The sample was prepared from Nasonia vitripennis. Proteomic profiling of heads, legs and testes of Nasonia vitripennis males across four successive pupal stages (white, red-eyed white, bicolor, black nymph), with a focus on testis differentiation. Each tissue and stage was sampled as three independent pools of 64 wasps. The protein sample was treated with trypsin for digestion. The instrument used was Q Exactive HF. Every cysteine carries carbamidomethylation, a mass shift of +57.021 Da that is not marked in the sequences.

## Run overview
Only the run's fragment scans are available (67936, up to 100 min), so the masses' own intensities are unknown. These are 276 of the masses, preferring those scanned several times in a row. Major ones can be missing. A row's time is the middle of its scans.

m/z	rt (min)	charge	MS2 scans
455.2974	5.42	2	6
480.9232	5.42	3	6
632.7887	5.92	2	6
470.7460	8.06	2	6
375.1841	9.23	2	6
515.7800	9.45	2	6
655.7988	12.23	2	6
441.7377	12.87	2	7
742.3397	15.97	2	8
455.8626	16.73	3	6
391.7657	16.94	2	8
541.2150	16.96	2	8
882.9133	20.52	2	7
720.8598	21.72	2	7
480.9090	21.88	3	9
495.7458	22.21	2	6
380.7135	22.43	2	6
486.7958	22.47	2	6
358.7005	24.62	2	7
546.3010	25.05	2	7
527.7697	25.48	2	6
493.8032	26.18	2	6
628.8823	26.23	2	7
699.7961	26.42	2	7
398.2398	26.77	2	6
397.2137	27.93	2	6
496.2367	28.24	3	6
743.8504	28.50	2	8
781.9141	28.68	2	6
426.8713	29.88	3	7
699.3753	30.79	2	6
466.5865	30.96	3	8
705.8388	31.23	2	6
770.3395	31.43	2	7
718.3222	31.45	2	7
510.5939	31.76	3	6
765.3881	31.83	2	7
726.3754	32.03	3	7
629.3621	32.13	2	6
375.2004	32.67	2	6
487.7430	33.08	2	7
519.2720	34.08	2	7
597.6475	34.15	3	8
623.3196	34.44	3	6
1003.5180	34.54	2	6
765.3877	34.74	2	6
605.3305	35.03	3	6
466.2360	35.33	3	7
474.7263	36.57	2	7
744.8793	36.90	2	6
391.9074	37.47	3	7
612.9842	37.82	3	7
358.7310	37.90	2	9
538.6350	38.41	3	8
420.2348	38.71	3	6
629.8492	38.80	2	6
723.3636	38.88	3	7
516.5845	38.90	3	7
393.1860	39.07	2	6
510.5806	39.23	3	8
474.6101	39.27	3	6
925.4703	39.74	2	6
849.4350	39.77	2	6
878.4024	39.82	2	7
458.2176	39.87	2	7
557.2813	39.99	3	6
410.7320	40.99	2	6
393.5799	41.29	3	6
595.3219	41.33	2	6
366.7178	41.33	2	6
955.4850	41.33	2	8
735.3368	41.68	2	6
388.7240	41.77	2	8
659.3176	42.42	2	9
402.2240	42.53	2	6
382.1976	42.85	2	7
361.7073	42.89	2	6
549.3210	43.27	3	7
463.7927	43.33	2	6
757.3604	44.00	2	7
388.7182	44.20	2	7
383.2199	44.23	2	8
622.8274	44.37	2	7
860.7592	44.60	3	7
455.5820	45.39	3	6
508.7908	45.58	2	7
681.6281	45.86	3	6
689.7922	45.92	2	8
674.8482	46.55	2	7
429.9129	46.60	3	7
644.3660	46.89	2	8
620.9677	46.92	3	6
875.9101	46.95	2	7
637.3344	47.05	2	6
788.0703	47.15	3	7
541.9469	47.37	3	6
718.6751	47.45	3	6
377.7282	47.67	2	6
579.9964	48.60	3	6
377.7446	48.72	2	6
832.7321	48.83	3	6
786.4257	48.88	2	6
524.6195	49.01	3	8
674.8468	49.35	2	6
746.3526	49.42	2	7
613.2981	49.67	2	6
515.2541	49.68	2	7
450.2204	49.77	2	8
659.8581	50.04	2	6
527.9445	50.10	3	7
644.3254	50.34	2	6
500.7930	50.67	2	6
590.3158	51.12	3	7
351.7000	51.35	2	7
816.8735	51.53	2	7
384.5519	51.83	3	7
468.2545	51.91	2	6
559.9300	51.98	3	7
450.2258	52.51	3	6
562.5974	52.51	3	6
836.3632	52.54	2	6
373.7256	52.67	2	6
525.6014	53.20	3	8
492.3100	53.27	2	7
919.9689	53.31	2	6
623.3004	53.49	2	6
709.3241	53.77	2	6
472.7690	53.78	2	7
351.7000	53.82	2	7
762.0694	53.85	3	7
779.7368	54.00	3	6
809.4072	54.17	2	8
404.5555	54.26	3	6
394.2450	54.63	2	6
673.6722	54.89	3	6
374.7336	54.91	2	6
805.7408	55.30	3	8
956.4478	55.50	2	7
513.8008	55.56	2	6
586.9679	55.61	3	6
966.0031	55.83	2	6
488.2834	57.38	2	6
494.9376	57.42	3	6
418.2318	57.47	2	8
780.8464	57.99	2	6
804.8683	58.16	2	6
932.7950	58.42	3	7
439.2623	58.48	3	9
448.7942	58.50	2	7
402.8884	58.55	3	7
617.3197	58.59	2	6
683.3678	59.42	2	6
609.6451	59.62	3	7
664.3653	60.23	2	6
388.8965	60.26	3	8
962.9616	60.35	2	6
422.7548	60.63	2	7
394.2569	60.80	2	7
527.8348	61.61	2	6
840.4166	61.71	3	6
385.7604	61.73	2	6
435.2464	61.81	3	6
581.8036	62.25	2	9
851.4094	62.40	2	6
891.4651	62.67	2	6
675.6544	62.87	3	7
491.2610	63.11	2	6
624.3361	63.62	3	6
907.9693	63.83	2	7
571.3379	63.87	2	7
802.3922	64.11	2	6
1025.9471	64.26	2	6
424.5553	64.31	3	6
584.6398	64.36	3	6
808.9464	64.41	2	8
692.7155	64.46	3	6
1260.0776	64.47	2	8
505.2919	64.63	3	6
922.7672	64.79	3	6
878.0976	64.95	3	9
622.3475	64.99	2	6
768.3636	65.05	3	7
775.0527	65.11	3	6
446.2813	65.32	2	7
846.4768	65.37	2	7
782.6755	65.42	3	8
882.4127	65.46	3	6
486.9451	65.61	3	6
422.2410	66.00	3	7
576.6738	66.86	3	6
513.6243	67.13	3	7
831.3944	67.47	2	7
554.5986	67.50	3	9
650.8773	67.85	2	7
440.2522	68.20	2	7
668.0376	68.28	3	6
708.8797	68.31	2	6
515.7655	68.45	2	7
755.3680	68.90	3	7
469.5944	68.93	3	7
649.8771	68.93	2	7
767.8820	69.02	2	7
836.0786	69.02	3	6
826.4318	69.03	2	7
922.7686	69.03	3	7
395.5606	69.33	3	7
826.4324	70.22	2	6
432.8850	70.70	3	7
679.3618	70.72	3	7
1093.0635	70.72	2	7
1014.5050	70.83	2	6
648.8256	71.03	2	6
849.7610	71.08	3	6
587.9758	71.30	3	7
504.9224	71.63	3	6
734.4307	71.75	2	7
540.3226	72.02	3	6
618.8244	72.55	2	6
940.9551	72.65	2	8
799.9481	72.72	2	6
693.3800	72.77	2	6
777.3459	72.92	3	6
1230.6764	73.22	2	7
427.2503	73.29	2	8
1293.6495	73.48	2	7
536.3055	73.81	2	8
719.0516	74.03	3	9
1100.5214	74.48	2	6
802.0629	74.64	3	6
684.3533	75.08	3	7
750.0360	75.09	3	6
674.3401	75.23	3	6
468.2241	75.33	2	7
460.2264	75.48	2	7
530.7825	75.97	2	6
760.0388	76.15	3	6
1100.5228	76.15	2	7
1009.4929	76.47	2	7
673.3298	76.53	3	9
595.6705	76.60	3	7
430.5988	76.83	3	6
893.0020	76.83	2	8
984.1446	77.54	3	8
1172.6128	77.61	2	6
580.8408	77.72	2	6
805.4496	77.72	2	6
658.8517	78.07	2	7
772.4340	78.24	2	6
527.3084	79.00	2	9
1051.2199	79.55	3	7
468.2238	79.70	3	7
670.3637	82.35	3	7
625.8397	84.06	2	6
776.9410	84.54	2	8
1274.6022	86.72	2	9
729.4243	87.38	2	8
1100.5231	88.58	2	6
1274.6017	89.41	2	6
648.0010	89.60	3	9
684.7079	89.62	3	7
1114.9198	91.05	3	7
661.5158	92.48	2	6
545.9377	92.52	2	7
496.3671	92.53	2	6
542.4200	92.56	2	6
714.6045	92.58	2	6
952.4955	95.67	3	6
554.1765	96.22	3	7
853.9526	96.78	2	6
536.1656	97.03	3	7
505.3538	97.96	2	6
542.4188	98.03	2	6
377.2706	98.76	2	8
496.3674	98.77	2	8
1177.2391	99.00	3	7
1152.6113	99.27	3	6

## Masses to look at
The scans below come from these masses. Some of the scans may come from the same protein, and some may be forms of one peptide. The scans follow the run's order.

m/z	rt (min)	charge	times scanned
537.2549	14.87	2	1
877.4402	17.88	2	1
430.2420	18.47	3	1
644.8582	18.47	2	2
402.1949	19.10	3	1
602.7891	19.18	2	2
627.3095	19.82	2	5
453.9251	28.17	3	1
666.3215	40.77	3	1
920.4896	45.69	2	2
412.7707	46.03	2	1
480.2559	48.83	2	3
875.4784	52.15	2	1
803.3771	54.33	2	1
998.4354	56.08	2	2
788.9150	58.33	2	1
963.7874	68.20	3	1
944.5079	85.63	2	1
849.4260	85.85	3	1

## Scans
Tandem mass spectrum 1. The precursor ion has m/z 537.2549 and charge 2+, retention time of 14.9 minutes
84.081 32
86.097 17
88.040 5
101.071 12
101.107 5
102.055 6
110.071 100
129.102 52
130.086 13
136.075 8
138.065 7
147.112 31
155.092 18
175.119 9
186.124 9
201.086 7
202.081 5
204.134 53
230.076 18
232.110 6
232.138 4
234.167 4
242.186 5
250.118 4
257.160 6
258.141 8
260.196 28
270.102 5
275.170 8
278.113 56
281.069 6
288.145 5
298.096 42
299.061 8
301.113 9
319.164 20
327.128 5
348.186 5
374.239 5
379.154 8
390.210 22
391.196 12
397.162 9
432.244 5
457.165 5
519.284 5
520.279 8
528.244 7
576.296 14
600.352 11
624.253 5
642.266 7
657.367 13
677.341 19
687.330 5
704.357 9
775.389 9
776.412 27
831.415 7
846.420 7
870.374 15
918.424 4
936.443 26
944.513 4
Peak identities: 84.081 immonium K-NH3 | 86.097 immonium L/I | 88.040 immonium D | 101.107 immonium K | 110.071 immonium H | 129.102 y1-H2O | 130.086 y1-NH3 | 147.112 y1 | 186.124 y2-H2O | 204.134 y2 | 270.102 a2 | 298.096 b2 | 319.164 y3 | 379.154 b3-H2O | 397.162 b3 | 432.244 y4 | 528.244 p-H2O(2+) | 576.296 y6 | 624.253 b6-H2O | 642.266 b6 | 677.341 y7 | 776.412 y8 | 870.374 b8 | 918.424 y9-H2O | 936.443 y9
Assignment: HCVTGSLDGK (very high, 99%)
Protein: Guanine nucleotide-binding protein subunit beta-2 (100117548, A0A7M7G6Y5)
Probable co-eluting peptide: DNAAQDINSK (2+), giving 230.076 b2 | 301.113 b3 | 348.186 y3 | 704.357 y6 | 775.389 y7

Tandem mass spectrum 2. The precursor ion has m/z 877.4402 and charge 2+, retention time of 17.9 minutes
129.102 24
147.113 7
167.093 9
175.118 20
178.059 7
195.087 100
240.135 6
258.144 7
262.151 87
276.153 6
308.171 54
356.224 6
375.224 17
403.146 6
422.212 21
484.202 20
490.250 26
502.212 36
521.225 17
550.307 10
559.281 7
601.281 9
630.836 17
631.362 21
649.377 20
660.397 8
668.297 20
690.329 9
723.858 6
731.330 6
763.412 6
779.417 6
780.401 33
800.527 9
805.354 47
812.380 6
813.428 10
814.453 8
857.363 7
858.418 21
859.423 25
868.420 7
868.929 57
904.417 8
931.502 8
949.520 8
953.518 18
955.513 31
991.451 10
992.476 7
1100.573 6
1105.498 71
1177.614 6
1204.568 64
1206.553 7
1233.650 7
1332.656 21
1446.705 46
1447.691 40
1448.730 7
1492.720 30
Peak identities: 167.093 a2 | 175.118 y1 | 195.087 b2 | 262.151 y2 | 308.171 b3 | 422.212 b4 | 521.225 y5 | 550.307 b5 | 631.362 b6-H2O | 649.377 b6 | 668.297 y6 | 723.858 y13(2+) | 763.412 b7 | 780.401 y14(2+) | 805.354 y7 | 868.420 p-H2O(2+) | 868.929 p-NH3(2+) | 904.417 y8 | 931.502 b9-H2O | 949.520 b9 | 991.451 y9 | 1105.498 y10 | 1204.568 y11 | 1233.650 b11 | 1332.656 y12 | 1446.705 y13 | 1492.720 b14
Assignment: GHINKVNSVHFSGDSR (very high, 99%)
Protein: Guanine nucleotide-binding protein subunit beta-2 (100117548, A0A7M7G6Y5)

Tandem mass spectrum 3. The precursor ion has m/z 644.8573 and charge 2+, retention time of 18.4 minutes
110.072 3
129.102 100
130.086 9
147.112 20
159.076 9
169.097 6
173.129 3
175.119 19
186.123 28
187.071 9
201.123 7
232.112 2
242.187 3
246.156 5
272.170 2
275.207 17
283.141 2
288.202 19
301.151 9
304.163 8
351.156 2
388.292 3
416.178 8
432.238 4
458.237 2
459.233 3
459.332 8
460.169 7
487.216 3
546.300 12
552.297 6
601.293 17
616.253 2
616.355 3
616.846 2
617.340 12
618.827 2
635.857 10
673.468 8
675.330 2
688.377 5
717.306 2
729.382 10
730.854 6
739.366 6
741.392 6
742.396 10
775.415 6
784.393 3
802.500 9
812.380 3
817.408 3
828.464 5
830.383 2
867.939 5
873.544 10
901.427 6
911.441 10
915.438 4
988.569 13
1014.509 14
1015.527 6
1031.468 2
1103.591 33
Peak identities: 129.102 y1-H2O | 130.086 y1-NH3 | 147.112 y1 | 159.076 DA-CO internal | 169.097 b2-NH3 | 186.123 b2 | 187.071 DA internal | 242.187 LK internal | 275.207 y2 | 283.141 b3-H2O | 301.151 b3 | 388.292 y3 | 416.178 b4 | 459.332 y4 | 487.216 b5 | 552.297 y10(2+) | 616.253 b6 | 616.355 y11(2+) | 635.857 p-H2O(2+) | 673.468 y6 | 717.306 b7 | 802.500 y7 | 812.380 b8-H2O | 830.383 b8 | 873.544 y8 | 901.427 b9 | 988.569 y9 | 1014.509 b10 | 1103.591 y10
Assignment: GKDDAETIALKK (very high, 99%)
Protein: Guanine nucleotide-binding protein subunit beta-2 (100117548, A0A7M7G6Y5)

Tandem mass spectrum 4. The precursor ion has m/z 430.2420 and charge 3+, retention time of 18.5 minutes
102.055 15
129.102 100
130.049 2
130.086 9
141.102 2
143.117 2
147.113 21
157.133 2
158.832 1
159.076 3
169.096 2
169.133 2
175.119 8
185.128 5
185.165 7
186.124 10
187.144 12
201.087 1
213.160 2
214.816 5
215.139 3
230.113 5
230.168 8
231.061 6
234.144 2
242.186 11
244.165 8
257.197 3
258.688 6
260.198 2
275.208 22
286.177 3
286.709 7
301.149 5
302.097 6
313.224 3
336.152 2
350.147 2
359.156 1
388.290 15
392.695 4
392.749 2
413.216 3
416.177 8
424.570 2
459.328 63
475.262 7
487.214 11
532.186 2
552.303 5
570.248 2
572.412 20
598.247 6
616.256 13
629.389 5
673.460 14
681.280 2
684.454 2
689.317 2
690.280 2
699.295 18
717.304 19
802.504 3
Same neutral mass as scan 3, at another charge and at about the same time. Recurring here: scan 3's b7, y1, y2, y3, y4, y6, y7 and y10(2+).
Peak identities: 102.055 immonium E | 129.102 y1-H2O | 130.086 y1-NH3 | 147.113 y1 | 157.133 IA-CO internal | 169.096 b2-NH3 | 185.128 IA internal | 186.124 b2 | 187.144 TI-CO internal | 201.087 AE internal | 215.139 TI internal | 230.168 y4(2+) | 231.061 DD internal | 242.186 LK internal | 257.197 y2-H2O | 275.208 y2 | 286.177 TIA internal | 286.709 y5(2+) | 301.149 b3 | 302.097 DDA internal | 313.224 ALK internal | 350.147 b7-H2O(2+) | 359.156 b7(2+) | 388.290 y3 | 392.749 y7-H2O(2+) | 416.177 b4 | 424.570 p-NH3(3+) | 459.328 y4 | 487.214 b5 | 552.303 y10(2+) | 572.412 y5 | 598.247 b6-H2O | 616.256 b6 | 673.460 y6 | 699.295 b7-H2O | 717.304 b7 | 802.504 y7
Assignment: GKDDAETIALKK (very high, 99%)
Protein: Guanine nucleotide-binding protein subunit beta-2 (100117548, A0A7M7G6Y5)

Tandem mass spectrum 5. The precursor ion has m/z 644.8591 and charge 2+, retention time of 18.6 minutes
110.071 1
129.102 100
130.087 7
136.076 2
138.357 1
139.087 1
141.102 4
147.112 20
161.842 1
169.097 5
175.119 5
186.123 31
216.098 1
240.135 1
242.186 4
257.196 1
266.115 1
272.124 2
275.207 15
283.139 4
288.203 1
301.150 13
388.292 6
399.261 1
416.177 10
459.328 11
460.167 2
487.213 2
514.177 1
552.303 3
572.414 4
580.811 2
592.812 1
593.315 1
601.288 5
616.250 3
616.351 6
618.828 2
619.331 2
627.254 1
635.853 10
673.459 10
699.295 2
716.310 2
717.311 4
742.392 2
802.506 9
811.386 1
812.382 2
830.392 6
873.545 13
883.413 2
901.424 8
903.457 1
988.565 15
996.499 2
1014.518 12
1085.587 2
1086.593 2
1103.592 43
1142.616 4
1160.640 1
The same neutral mass as scan 4, at another charge and at about the same time. Recurring here: that scan's y1, y2, y3, y4, y5, y6, y7 and y10(2+).
Peak identities: 129.102 y1-H2O | 130.087 y1-NH3 | 147.112 y1 | 169.097 b2-NH3 | 186.123 b2 | 242.186 LK internal | 257.196 y2-H2O | 275.207 y2 | 283.139 b3-H2O | 301.150 b3 | 388.292 y3 | 399.261 TIAL internal | 416.177 b4 | 459.328 y4 | 487.213 b5 | 552.303 y10(2+) | 572.414 y5 | 616.250 b6 | 616.351 y11(2+) | 635.853 p-H2O(2+) | 673.459 y6 | 699.295 b7-H2O | 802.506 y7 | 812.382 b8-H2O | 830.392 b8 | 873.545 y8 | 883.413 b9-H2O | 901.424 b9 | 988.565 y9 | 996.499 b10-H2O | 1085.587 y10-H2O | 1086.593 y10-H2O iso1 | 1103.592 y10
Assignment: GKDDAETIALKK (very high, 99%)
Protein: Guanine nucleotide-binding protein subunit beta-2 (100117548, A0A7M7G6Y5)

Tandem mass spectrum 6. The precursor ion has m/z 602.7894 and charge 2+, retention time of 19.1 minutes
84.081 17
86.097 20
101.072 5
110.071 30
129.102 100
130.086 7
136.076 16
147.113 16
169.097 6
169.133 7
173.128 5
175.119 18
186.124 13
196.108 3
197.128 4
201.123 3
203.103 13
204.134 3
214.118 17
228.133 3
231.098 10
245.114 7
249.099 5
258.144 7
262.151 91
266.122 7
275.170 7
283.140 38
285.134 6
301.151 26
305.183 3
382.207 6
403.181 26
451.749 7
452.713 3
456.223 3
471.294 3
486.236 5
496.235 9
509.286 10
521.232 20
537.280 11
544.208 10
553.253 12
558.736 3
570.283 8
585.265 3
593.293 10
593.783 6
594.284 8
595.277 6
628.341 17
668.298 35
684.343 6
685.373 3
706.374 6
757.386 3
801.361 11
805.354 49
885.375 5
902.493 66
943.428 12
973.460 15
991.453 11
Compared with scan 2, the neutral mass is about 549.30 Da lighter. Recurring here: scan 2's y1, y2, y5, y6, y7 and y9. Shifted by that mass: that scan's b11 to 684.343 (b6 here), b14 to 943.428 (b9 here).
Peak identities: 110.071 immonium H | 175.119 y1 | 186.124 a2 | 196.108 b2-H2O | 214.118 b2 | 262.151 y2 | 283.140 b3-H2O | 285.134 HF internal | 301.151 b3 | 382.207 b4-H2O | 403.181 y7(2+) | 452.713 y8(2+) | 496.235 y9(2+) | 509.286 a5 | 521.232 y5 | 537.280 b5 | 553.253 y10(2+) | 593.783 p-H2O(2+) | 594.284 p-NH3(2+) | 668.298 y6 | 684.343 b6 | 805.354 y7 | 943.428 b9 | 973.460 y9-H2O | 991.453 y9
Assignment: VNSVHFSGDSR (very high, 99%)
Protein: Guanine nucleotide-binding protein subunit beta-2 (100117548, A0A7M7G6Y5)

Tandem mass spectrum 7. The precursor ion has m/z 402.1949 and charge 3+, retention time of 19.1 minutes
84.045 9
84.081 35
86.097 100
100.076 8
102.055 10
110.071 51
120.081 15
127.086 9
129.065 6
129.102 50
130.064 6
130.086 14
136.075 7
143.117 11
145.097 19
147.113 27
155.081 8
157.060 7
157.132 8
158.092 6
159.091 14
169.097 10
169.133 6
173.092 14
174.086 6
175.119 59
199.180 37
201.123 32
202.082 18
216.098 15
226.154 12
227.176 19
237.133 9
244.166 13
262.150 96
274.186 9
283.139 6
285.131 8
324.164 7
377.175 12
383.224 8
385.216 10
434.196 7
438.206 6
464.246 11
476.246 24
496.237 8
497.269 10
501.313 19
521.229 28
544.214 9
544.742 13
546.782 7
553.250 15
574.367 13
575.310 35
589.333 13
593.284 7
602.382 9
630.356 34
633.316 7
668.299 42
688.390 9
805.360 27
Same neutral mass as scan 6, in a different charge state and at about the same time. Shared peaks include scan 6's y1, y2, y5, y6, y7, y9(2+) and y10(2+).
Peak identities: 110.071 immonium H | 120.081 immonium F | 158.092 y1-NH3 | 175.119 y1 | 262.150 y2 | 283.139 b3-H2O | 324.164 SVH internal | 377.175 y3 | 434.196 y4 | 438.206 NSVH internal | 496.237 y9(2+) | 521.229 y5 | 544.742 y10-NH3(2+) | 553.250 y10(2+) | 668.299 y6 | 805.360 y7
Assignment: VNSVHFSGDSR (very high, 99%)
Protein: Guanine nucleotide-binding protein subunit beta-2 (100117548, A0A7M7G6Y5)

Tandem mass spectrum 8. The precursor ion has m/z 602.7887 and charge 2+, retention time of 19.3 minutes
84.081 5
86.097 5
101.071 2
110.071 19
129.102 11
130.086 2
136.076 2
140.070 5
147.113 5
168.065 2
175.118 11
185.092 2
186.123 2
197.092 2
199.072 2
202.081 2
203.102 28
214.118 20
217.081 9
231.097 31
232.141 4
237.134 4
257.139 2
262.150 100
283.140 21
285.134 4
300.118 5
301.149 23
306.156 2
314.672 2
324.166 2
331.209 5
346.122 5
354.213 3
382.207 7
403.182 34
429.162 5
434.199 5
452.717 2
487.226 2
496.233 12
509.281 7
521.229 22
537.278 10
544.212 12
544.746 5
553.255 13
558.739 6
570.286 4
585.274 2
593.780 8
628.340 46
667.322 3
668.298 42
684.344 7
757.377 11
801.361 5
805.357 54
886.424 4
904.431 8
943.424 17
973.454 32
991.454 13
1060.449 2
The same neutral mass as scan 7, in a different charge state and at about the same time. Shared peaks include that scan's y1, y2, y4, y5, y6, y7, y9(2+) and y10(2+).
Peak identities: 110.071 immonium H | 175.118 y1 | 186.123 a2 | 197.092 b2-NH3 | 202.081 NS internal | 214.118 b2 | 237.134 VH internal | 257.139 HF-CO internal | 262.150 y2 | 283.140 b3-H2O | 285.134 HF internal | 301.149 b3 | 306.156 SVH-H2O internal | 324.166 SVH internal | 382.207 b4-H2O | 403.182 y7(2+) | 434.199 y4 | 452.717 y8(2+) | 487.226 y9-H2O(2+) | 496.233 y9(2+) | 509.281 a5 | 521.229 y5 | 537.278 b5 | 544.746 y10-NH3(2+) | 553.255 y10(2+) | 593.780 p-H2O(2+) | 667.322 b6-NH3 | 668.298 y6 | 684.344 b6 | 805.357 y7 | 904.431 y8 | 943.424 b9 | 973.454 y9-H2O | 991.454 y9
Assignment: VNSVHFSGDSR (very high, 99%)
Protein: Guanine nucleotide-binding protein subunit beta-2 (100117548, A0A7M7G6Y5)

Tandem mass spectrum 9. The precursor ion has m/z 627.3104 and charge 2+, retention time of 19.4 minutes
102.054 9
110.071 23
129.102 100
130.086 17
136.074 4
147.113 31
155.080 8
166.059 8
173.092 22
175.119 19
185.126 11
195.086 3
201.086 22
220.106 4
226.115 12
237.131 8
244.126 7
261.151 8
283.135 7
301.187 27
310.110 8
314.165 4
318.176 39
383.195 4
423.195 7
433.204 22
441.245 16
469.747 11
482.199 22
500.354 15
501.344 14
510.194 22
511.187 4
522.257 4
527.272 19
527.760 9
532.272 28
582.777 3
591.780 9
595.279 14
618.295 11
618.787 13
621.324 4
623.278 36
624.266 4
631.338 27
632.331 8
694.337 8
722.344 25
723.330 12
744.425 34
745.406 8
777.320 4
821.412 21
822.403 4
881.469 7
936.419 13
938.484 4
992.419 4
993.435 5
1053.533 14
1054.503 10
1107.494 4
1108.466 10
Peak identities: none made
Assignment: unknown

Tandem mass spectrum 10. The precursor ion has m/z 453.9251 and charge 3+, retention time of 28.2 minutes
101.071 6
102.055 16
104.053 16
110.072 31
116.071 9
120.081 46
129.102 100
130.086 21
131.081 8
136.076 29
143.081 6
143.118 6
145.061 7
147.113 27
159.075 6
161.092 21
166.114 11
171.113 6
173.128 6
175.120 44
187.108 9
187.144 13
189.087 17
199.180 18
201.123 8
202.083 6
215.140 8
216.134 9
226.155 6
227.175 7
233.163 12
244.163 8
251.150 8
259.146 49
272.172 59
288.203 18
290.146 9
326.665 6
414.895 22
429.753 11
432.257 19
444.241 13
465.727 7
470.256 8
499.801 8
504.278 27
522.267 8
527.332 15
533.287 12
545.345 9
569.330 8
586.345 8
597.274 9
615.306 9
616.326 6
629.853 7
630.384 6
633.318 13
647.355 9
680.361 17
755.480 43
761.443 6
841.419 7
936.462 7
Peak identities: 161.092 a2 | 175.120 y1 | 189.087 b2 | 432.257 y4 | 527.332 y5-H2O | 545.345 y5 | 586.345 y11(2+) | 755.480 y7
Assignment: TSNSSKPLLSAVR (very high, 99%)
Protein: E3 ubiquitin-protein ligase (A0A7M7IY40)

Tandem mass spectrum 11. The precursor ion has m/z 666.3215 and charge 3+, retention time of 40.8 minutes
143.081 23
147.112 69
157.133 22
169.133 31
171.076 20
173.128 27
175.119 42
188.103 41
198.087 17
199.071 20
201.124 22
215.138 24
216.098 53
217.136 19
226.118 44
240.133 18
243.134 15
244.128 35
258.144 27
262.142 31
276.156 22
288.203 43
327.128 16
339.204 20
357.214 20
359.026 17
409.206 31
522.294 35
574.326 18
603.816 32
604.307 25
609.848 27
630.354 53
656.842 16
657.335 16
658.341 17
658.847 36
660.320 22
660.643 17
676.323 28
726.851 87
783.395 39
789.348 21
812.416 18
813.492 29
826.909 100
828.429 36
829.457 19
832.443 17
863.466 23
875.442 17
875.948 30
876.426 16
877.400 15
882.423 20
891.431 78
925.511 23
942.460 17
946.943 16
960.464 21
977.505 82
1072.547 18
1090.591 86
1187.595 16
Peak identities: 147.112 y1 | 188.103 a2 | 198.087 b2-H2O | 199.071 b2-NH3 | 216.098 b2 | 258.144 y2-H2O | 276.156 y2 | 327.128 b3-H2O | 660.320 p-H2O(3+) | 660.643 p-NH3(3+) | 676.323 y11(2+) | 726.851 y12(2+) | 783.395 y13(2+) | 826.909 y14(2+) | 882.423 y15-H2O(2+) | 891.431 y15(2+)
Assignment: NTESLTTEENRGEFLEK (high, 90%)
Protein: E3 ubiquitin-protein ligase (A0A7M7IY40)

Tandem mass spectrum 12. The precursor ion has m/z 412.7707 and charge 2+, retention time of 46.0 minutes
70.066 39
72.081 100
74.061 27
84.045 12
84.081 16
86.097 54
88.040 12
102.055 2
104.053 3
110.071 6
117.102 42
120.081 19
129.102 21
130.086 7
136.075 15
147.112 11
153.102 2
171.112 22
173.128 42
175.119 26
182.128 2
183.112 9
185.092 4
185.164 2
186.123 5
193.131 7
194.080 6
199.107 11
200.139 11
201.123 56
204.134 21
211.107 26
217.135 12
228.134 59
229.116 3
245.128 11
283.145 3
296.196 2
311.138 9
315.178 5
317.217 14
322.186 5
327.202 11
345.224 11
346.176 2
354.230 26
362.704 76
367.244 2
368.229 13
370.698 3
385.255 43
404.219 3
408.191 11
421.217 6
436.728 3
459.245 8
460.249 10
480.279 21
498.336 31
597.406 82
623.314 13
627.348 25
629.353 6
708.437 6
Peak identities: 70.066 immonium P | 72.081 immonium V | 84.045 immonium Q-NH3 | 86.097 immonium L/I | 175.119 y1 | 200.139 a2 | 211.107 b2-NH3 | 228.134 b2 | 327.202 b3 | 367.244 y3-H2O | 368.229 y3-NH3 | 385.255 y3 | 498.336 y4 | 597.406 y5 | 708.437 y6-NH3
Assignment: VQVIPLR (high, 95%)
Protein: Guanine nucleotide-binding protein subunit beta-2 (100117548, A0A7M7G6Y5)
Probable co-eluting peptide: TPFYLGK (2+), giving 147.112 y1 | 199.107 b2 | 204.134 y2 | 317.217 y3 | 346.176 b3 | 480.279 y4 | 627.348 y5

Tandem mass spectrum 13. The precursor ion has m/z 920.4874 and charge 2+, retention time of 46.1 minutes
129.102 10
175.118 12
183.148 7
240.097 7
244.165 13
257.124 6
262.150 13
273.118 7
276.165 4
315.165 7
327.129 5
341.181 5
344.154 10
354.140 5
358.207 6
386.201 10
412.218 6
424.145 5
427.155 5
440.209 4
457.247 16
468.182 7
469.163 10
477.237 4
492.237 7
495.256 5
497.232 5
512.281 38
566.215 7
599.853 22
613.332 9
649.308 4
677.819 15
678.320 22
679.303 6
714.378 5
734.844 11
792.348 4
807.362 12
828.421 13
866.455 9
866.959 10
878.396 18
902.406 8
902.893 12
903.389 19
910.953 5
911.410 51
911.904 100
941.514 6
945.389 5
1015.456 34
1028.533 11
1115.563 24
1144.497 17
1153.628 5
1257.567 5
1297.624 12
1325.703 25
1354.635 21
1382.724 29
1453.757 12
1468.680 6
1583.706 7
Peak identities: 129.102 y1-H2O | 244.165 y2 | 257.124 NAA internal | 273.118 SNA internal | 315.165 b3 | 341.181 y3-NH3 | 344.154 SNAA internal | 358.207 y3 | 386.201 b4 | 440.209 b5-NH3 | 495.256 y5-NH3 | 497.232 b6-NH3 | 512.281 y5 | 613.332 y6 | 714.378 y7 | 828.421 y8 | 941.514 y9 | 1028.533 y10 | 1115.563 y11 | 1325.703 y13 | 1382.724 y14 | 1453.757 y15
Assignment: LSNAAGPISSINTTPGNPK via the M+1 peak (very high, 99%)
Protein: E3 ubiquitin-protein ligase (A0A7M7IY40)

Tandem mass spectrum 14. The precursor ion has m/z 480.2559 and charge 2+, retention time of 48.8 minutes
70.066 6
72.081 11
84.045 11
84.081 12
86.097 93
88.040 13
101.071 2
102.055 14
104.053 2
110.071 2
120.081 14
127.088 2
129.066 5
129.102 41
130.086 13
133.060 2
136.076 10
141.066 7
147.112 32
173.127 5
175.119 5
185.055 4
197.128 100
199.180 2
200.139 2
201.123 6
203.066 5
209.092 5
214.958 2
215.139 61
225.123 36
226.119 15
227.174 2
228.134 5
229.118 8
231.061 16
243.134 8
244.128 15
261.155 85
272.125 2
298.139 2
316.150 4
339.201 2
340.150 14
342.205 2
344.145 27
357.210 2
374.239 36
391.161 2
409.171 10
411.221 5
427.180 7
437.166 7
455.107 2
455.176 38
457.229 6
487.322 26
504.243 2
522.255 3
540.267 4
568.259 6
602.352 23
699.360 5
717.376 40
Peak identities: 84.045 immonium E-H2O | 84.081 immonium K-NH3 | 86.097 immonium L/I | 88.040 immonium D | 102.055 a1 | 129.102 y1-H2O | 130.086 y1-NH3 | 147.112 y1 | 199.180 LI-CO internal | 200.139 IN-CO internal | 201.123 LD-CO internal | 203.066 DD-CO internal | 215.139 a2 | 225.123 b2-H2O | 227.174 LI internal | 228.134 IN internal | 229.118 LD internal | 231.061 DD internal | 243.134 b2 | 244.128 y2-NH3 | 261.155 y2 | 340.150 b3-H2O | 344.145 LDD internal | 357.210 y3-NH3 | 374.239 y3 | 455.176 b4-H2O | 457.229 LDDL internal | 487.322 y4 | 568.259 b5-H2O | 602.352 y5 | 699.360 b6 | 717.376 y6
Assignment: ELDDLINK (very high, 99%)
Protein: Guanine nucleotide-binding protein subunit beta-2 (100117548, A0A7M7G6Y5)

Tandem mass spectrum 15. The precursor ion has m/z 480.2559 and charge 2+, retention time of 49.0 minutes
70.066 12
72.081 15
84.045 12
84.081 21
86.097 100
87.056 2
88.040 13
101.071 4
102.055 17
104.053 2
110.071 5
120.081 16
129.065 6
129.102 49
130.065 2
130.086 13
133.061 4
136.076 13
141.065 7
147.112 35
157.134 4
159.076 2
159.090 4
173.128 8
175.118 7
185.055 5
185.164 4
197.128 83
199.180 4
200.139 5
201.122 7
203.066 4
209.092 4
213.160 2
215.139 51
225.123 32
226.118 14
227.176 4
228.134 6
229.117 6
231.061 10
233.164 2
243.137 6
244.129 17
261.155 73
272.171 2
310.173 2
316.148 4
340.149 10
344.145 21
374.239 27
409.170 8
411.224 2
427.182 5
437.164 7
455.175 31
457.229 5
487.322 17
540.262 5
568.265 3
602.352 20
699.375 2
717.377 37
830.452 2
The same precursor as scan 14 and at about the same time. Recurring here: that scan's b2, y1, y2, y3, y4, y5 and y6.
Peak identities: 84.045 immonium E-H2O | 84.081 immonium K-NH3 | 86.097 immonium L/I | 87.056 immonium N | 88.040 immonium D | 102.055 a1 | 129.102 y1-H2O | 130.086 y1-NH3 | 147.112 y1 | 199.180 LI-CO internal | 200.139 IN-CO internal | 201.122 LD-CO internal | 203.066 DD-CO internal | 215.139 a2 | 225.123 b2-H2O | 227.176 LI internal | 228.134 IN internal | 229.117 LD internal | 231.061 DD internal | 243.137 b2 | 244.129 y2-NH3 | 261.155 y2 | 340.149 b3-H2O | 344.145 LDD internal | 374.239 y3 | 455.175 b4-H2O | 457.229 LDDL internal | 487.322 y4 | 568.265 b5-H2O | 602.352 y5 | 717.377 y6 | 830.452 y7
Assignment: ELDDLINK (very high, 99%)
Protein: Guanine nucleotide-binding protein subunit beta-2 (100117548, A0A7M7G6Y5)

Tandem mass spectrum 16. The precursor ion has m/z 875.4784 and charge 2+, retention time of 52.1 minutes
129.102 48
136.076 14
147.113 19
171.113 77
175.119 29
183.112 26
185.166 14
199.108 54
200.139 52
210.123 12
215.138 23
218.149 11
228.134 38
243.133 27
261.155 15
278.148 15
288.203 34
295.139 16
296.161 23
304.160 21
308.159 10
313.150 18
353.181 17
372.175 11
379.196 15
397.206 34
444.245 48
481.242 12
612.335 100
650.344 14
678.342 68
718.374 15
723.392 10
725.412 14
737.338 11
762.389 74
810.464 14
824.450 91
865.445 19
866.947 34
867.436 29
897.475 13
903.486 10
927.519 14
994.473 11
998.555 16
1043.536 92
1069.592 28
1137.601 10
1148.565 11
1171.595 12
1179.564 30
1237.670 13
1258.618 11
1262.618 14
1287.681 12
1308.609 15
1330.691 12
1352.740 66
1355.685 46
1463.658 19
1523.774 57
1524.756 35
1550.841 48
Peak identities: 129.102 y1-H2O | 147.113 y1 | 171.113 a2 | 199.108 b2 | 200.139 y2-H2O | 218.149 y2 | 278.148 b3-H2O | 296.161 b3 | 379.196 b4-H2O | 397.206 b4 | 444.245 y4 | 612.335 y6 | 725.412 y7 | 824.450 y17(2+) | 927.519 y9 | 998.555 y10 | 1069.592 y11 | 1137.601 b12 | 1237.670 y13-H2O | 1287.681 b14-H2O | 1352.740 y14 | 1550.841 y16
Assignment: TPPTPSVAATTIPAPEAK via the M+1 peak (very high, 99%)
Protein: E3 ubiquitin-protein ligase (A0A7M7IY40)

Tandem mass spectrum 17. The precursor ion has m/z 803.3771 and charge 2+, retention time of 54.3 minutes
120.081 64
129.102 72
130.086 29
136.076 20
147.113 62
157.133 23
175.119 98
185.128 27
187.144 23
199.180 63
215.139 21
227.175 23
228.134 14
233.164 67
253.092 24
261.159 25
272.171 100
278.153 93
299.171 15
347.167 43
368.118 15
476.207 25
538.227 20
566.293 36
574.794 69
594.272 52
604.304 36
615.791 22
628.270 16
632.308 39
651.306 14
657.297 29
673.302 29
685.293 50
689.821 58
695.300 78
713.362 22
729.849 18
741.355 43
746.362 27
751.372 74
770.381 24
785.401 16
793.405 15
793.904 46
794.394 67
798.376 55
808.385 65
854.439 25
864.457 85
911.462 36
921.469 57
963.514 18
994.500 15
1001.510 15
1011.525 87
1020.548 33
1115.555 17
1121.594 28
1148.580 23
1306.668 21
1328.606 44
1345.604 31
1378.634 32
Peak identities: 120.081 immonium F | 129.102 y1-H2O | 130.086 y1-NH3 | 147.113 y1 | 233.164 a2 | 261.159 b2 | 278.153 y2 | 615.791 y12(2+) | 657.297 a6 | 673.302 y13(2+) | 685.293 b6 | 695.300 y7 | 729.849 y14(2+) | 770.381 a7 | 798.376 b7 | 808.385 y8 | 911.462 b8 | 921.469 y9 | 994.500 b9-H2O | 1115.555 y11 | 1328.606 b13 | 1345.604 y13
Assignment: FLDDGHLITGSGDMK (high, 90%)
Protein: Guanine nucleotide-binding protein subunit beta-2 (100117548, A0A7M7G6Y5)

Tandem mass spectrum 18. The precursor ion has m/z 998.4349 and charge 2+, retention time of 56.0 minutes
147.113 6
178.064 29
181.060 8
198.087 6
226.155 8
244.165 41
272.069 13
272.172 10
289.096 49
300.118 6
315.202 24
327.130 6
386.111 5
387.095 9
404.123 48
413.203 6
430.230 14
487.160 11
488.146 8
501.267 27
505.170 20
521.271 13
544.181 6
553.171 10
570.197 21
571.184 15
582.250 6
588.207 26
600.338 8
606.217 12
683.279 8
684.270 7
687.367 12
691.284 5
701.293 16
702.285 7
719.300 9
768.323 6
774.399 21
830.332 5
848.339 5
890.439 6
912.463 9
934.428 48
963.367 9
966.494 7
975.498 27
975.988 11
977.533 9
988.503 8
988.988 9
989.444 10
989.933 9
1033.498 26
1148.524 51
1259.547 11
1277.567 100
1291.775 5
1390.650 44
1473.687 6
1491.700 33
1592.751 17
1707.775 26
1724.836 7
Peak identities: 147.113 y1 | 226.155 y2-H2O | 244.165 y2 | 272.069 b2-NH3 | 289.096 b2 | 315.202 y3 | 386.111 b3-H2O | 387.095 b3-NH3 | 404.123 b3 | 413.203 y4-NH3 | 430.230 y4 | 487.160 b4-H2O | 488.146 b4-NH3 | 501.267 y5 | 505.170 b4 | 588.207 b5-H2O | 600.338 y6 | 606.217 b5 | 687.367 y7 | 701.293 b6-H2O | 719.300 b6 | 774.399 y8 | 830.332 b7-H2O | 848.339 b7 | 934.428 y9 | 963.367 b8 | 1033.498 y10 | 1148.524 y11 | 1259.547 y12-H2O | 1277.567 y12 | 1390.650 y13 | 1473.687 y14-H2O | 1491.700 y14 | 1592.751 y15 | 1707.775 y16
Assignment: CQDTTIEDVCSSVADAPK (very high, 99%)
Protein: Guanine nucleotide-binding protein subunit beta-2 (100117548, A0A7M7G6Y5)

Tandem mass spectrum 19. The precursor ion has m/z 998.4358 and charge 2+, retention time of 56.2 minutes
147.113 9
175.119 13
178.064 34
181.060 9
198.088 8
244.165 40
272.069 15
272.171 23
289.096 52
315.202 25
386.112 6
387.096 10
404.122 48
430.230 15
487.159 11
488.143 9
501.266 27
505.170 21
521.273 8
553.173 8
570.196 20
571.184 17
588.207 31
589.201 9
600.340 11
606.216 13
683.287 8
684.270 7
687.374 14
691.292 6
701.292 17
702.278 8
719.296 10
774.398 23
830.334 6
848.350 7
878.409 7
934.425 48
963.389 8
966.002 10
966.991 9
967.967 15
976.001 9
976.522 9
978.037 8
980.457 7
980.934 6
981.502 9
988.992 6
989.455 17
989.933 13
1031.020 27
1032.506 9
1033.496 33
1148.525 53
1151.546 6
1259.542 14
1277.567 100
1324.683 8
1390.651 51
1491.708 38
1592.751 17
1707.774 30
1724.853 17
The same precursor as scan 18 and at about the same time. The peaks in common include scan 18's y9, y10, y11, y12, y13, y14, y15 and y16.
Peak identities: 147.113 y1 | 244.165 y2 | 272.069 b2-NH3 | 289.096 b2 | 315.202 y3 | 386.112 b3-H2O | 387.096 b3-NH3 | 404.122 b3 | 430.230 y4 | 487.159 b4-H2O | 488.143 b4-NH3 | 501.266 y5 | 505.170 b4 | 588.207 b5-H2O | 600.340 y6 | 606.216 b5 | 687.374 y7 | 701.292 b6-H2O | 702.278 b6-NH3 | 719.296 b6 | 774.398 y8 | 830.334 b7-H2O | 848.350 b7 | 934.425 y9 | 1033.496 y10 | 1148.525 y11 | 1277.567 y12 | 1390.651 y13 | 1491.708 y14 | 1592.751 y15 | 1707.774 y16
Assignment: CQDTTIEDVCSSVADAPK (very high, 99%)
Protein: Guanine nucleotide-binding protein subunit beta-2 (100117548, A0A7M7G6Y5)

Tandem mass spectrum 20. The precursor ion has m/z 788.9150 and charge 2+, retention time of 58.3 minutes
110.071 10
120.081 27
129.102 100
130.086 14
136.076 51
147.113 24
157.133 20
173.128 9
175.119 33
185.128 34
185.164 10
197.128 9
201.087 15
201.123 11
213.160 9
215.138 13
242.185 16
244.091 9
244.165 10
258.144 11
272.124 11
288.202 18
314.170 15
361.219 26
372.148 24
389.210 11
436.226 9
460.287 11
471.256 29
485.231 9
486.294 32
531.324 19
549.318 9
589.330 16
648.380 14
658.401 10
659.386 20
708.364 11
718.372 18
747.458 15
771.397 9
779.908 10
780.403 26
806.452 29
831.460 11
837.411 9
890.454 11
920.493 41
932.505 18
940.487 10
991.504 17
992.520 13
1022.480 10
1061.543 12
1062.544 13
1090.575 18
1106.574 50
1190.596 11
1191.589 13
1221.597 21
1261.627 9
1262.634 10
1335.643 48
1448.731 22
Peak identities: 120.081 immonium F | 129.102 y1-H2O | 130.086 y1-NH3 | 147.113 y1 | 242.185 b2 | 244.165 y2 | 779.908 p-H2O(2+) | 780.403 p-NH3(2+) | 1335.643 y11 | 1448.731 y12
Assignment: KLENDVKEFTEPK (moderate, 65%)
Protein: E3 ubiquitin-protein ligase (A0A7M7IY40), if the peptide is right
Probable co-eluting peptide: LAEAEETIESLNQK (2+), giving 185.128 b2 | 314.170 b3 | 389.210 y3 | 589.330 y5 | 718.372 y6 | 831.460 y7 | 932.505 y8 | 1061.543 y9 | 1261.627 y11

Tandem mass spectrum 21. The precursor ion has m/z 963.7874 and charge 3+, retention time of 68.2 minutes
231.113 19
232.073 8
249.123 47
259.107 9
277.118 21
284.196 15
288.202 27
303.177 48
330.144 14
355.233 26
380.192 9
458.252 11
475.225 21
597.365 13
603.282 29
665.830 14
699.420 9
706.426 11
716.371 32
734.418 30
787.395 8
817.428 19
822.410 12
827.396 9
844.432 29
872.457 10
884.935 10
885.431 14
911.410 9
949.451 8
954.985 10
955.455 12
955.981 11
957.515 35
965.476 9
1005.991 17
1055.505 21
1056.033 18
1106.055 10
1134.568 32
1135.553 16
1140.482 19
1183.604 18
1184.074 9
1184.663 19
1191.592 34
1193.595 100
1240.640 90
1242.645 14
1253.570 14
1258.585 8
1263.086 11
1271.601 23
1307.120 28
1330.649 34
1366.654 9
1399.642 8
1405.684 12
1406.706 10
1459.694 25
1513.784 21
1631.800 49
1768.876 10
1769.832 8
Peak identities: 232.073 AC internal | 249.123 a2 | 259.107 b2-H2O | 277.118 b2 | 303.177 y2 | 330.144 b3-H2O | 355.233 LQL internal | 380.192 IEH internal | 475.225 y4 | 603.282 y5 | 716.371 y6 | 827.396 y7-NH3 | 844.432 y7 | 884.935 y15(2+) | 885.431 y15(2+) iso1 | 949.451 y16(2+) | 957.515 y8 | 1005.991 y17(2+) | 1106.055 y19(2+) | 1134.568 y20(2+) | 1191.592 y21(2+) | 1242.645 y11 | 1263.086 y22-NH3(2+) | 1271.601 y22(2+) | 1307.120 y23(2+) | 1405.684 y12 | 1631.800 y14 | 1768.876 y15
Assignment: EFACNGTVIEHPEYGEVLQLQGDQR (very high, 99%)
Protein: Eukaryotic translation initiation factor eIF1 (103316865, A0A7M7QAC7)

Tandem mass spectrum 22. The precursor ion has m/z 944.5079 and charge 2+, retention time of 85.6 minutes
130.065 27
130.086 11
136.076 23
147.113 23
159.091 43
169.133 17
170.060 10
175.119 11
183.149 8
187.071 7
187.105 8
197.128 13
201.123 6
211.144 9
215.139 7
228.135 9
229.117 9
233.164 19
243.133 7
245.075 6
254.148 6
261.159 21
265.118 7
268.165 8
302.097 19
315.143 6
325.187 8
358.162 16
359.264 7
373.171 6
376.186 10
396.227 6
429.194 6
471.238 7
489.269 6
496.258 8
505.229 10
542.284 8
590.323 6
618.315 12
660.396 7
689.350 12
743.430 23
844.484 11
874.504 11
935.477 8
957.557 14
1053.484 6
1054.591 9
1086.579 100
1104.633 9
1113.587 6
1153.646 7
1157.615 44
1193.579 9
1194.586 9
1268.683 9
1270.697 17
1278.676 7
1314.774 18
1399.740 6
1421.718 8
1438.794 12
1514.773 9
Peak identities: 175.119 y1 | 233.164 a2 | 261.159 b2 | 358.162 LDE internal | 376.186 FLD internal | 489.269 b4 | 505.229 FLDE internal | 618.315 b5 | 874.504 y8 | 1086.579 y10 | 1157.615 y11 | 1270.697 y12 | 1399.740 y13 | 1514.773 y14
Assignment: IFLDELAPDSVLEVTAR (very high, 99%)
Protein: E3 ubiquitin-protein ligase (A0A7M7IY40)
Probable co-eluting peptide: FGFPVGAATLSDEVGIDVGSHISVDLVK (3+), giving 147.113 y1 | 359.264 y3 | 660.396 y6 | 1054.591 y10 | 1268.683 y12 | 1438.794 y14

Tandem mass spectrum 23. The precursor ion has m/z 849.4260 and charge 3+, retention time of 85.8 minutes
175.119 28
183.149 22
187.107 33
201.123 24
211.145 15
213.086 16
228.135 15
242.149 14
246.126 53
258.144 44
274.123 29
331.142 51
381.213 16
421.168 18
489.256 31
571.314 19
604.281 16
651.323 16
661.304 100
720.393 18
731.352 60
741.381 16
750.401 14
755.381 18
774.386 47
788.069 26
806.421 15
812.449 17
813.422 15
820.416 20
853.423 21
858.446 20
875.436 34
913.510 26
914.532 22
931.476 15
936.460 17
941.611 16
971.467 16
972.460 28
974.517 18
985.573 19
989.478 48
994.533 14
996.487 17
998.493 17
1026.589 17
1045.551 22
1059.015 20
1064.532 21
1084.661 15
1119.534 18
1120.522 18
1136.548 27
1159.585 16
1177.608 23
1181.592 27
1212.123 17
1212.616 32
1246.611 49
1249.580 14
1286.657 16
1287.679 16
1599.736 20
Peak identities: 246.126 a2 | 274.123 b2 | 331.142 b3 | 381.213 y3 | 489.256 y8-NH3(2+) | 994.533 y8 | 1059.015 y18(2+) | 1599.736 y13
Assignment: CLGVFGLSICTSEQSLYHIFSK (low, 60%)
Protein: RRM domain-containing protein (100116671, A0A7M7INB6), if the peptide is right

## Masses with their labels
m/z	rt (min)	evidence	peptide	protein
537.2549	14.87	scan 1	HCVTGSLDGK	Guanine nucleotide-binding protein subunit beta-2 (A0A7M7G6Y5)
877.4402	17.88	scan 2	GHINKVNSVHFSGDSR	Guanine nucleotide-binding protein subunit beta-2 (A0A7M7G6Y5)
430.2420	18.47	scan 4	GKDDAETIALKK	Guanine nucleotide-binding protein subunit beta-2 (A0A7M7G6Y5)
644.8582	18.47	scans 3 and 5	GKDDAETIALKK	Guanine nucleotide-binding protein subunit beta-2 (A0A7M7G6Y5)
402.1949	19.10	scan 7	VNSVHFSGDSR	Guanine nucleotide-binding protein subunit beta-2 (A0A7M7G6Y5)
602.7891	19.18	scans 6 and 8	VNSVHFSGDSR	Guanine nucleotide-binding protein subunit beta-2 (A0A7M7G6Y5)
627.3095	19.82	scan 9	unknown	-
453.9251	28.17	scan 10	TSNSSKPLLSAVR	E3 ubiquitin-protein ligase (A0A7M7IY40)
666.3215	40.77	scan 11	NTESLTTEENRGEFLEK	E3 ubiquitin-protein ligase (A0A7M7IY40)
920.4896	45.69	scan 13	LSNAAGPISSINTTPGNPK via the M+1 peak	E3 ubiquitin-protein ligase (A0A7M7IY40)
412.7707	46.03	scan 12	VQVIPLR	Guanine nucleotide-binding protein subunit beta-2 (A0A7M7G6Y5)
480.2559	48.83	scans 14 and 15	ELDDLINK	Guanine nucleotide-binding protein subunit beta-2 (A0A7M7G6Y5)
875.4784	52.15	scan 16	TPPTPSVAATTIPAPEAK via the M+1 peak	E3 ubiquitin-protein ligase (A0A7M7IY40)
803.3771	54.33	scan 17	FLDDGHLITGSGDMK	Guanine nucleotide-binding protein subunit beta-2 (A0A7M7G6Y5)
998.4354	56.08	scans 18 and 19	CQDTTIEDVCSSVADAPK	Guanine nucleotide-binding protein subunit beta-2 (A0A7M7G6Y5)
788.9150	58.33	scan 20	KLENDVKEFTEPK (uncertain)	E3 ubiquitin-protein ligase (A0A7M7IY40), if the peptide is right
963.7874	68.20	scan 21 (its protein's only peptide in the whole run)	EFACNGTVIEHPEYGEVLQLQGDQR	Eukaryotic translation initiation factor eIF1 (A0A7M7QAC7) (rests on one peptide)
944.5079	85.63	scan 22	IFLDELAPDSVLEVTAR	E3 ubiquitin-protein ligase (A0A7M7IY40)
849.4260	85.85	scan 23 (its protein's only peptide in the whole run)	CLGVFGLSICTSEQSLYHIFSK (uncertain)	RRM domain-containing protein (A0A7M7INB6), if the peptide is right (rests on one peptide)

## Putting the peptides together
- Scans 1, 2, 3, 4, 5, 6, 7, 8, 12, 14, 15, 17, 18 and 19: 8 peptides of Guanine nucleotide-binding protein subunit beta-2 (100117548, A0A7M7G6Y5). These scans cover residues 2-21, 29-46, 57-82, 94-100 and 157-171 of its 346 residues.
- Scans 10, 11, 13, 16 and 22: 5 peptides of E3 ubiquitin-protein ligase (A0A7M7IY40). These scans cover residues 60-76, 240-276, 744-760 and 1515-1527 of its 2623 residues. Scan 20 may belong here too.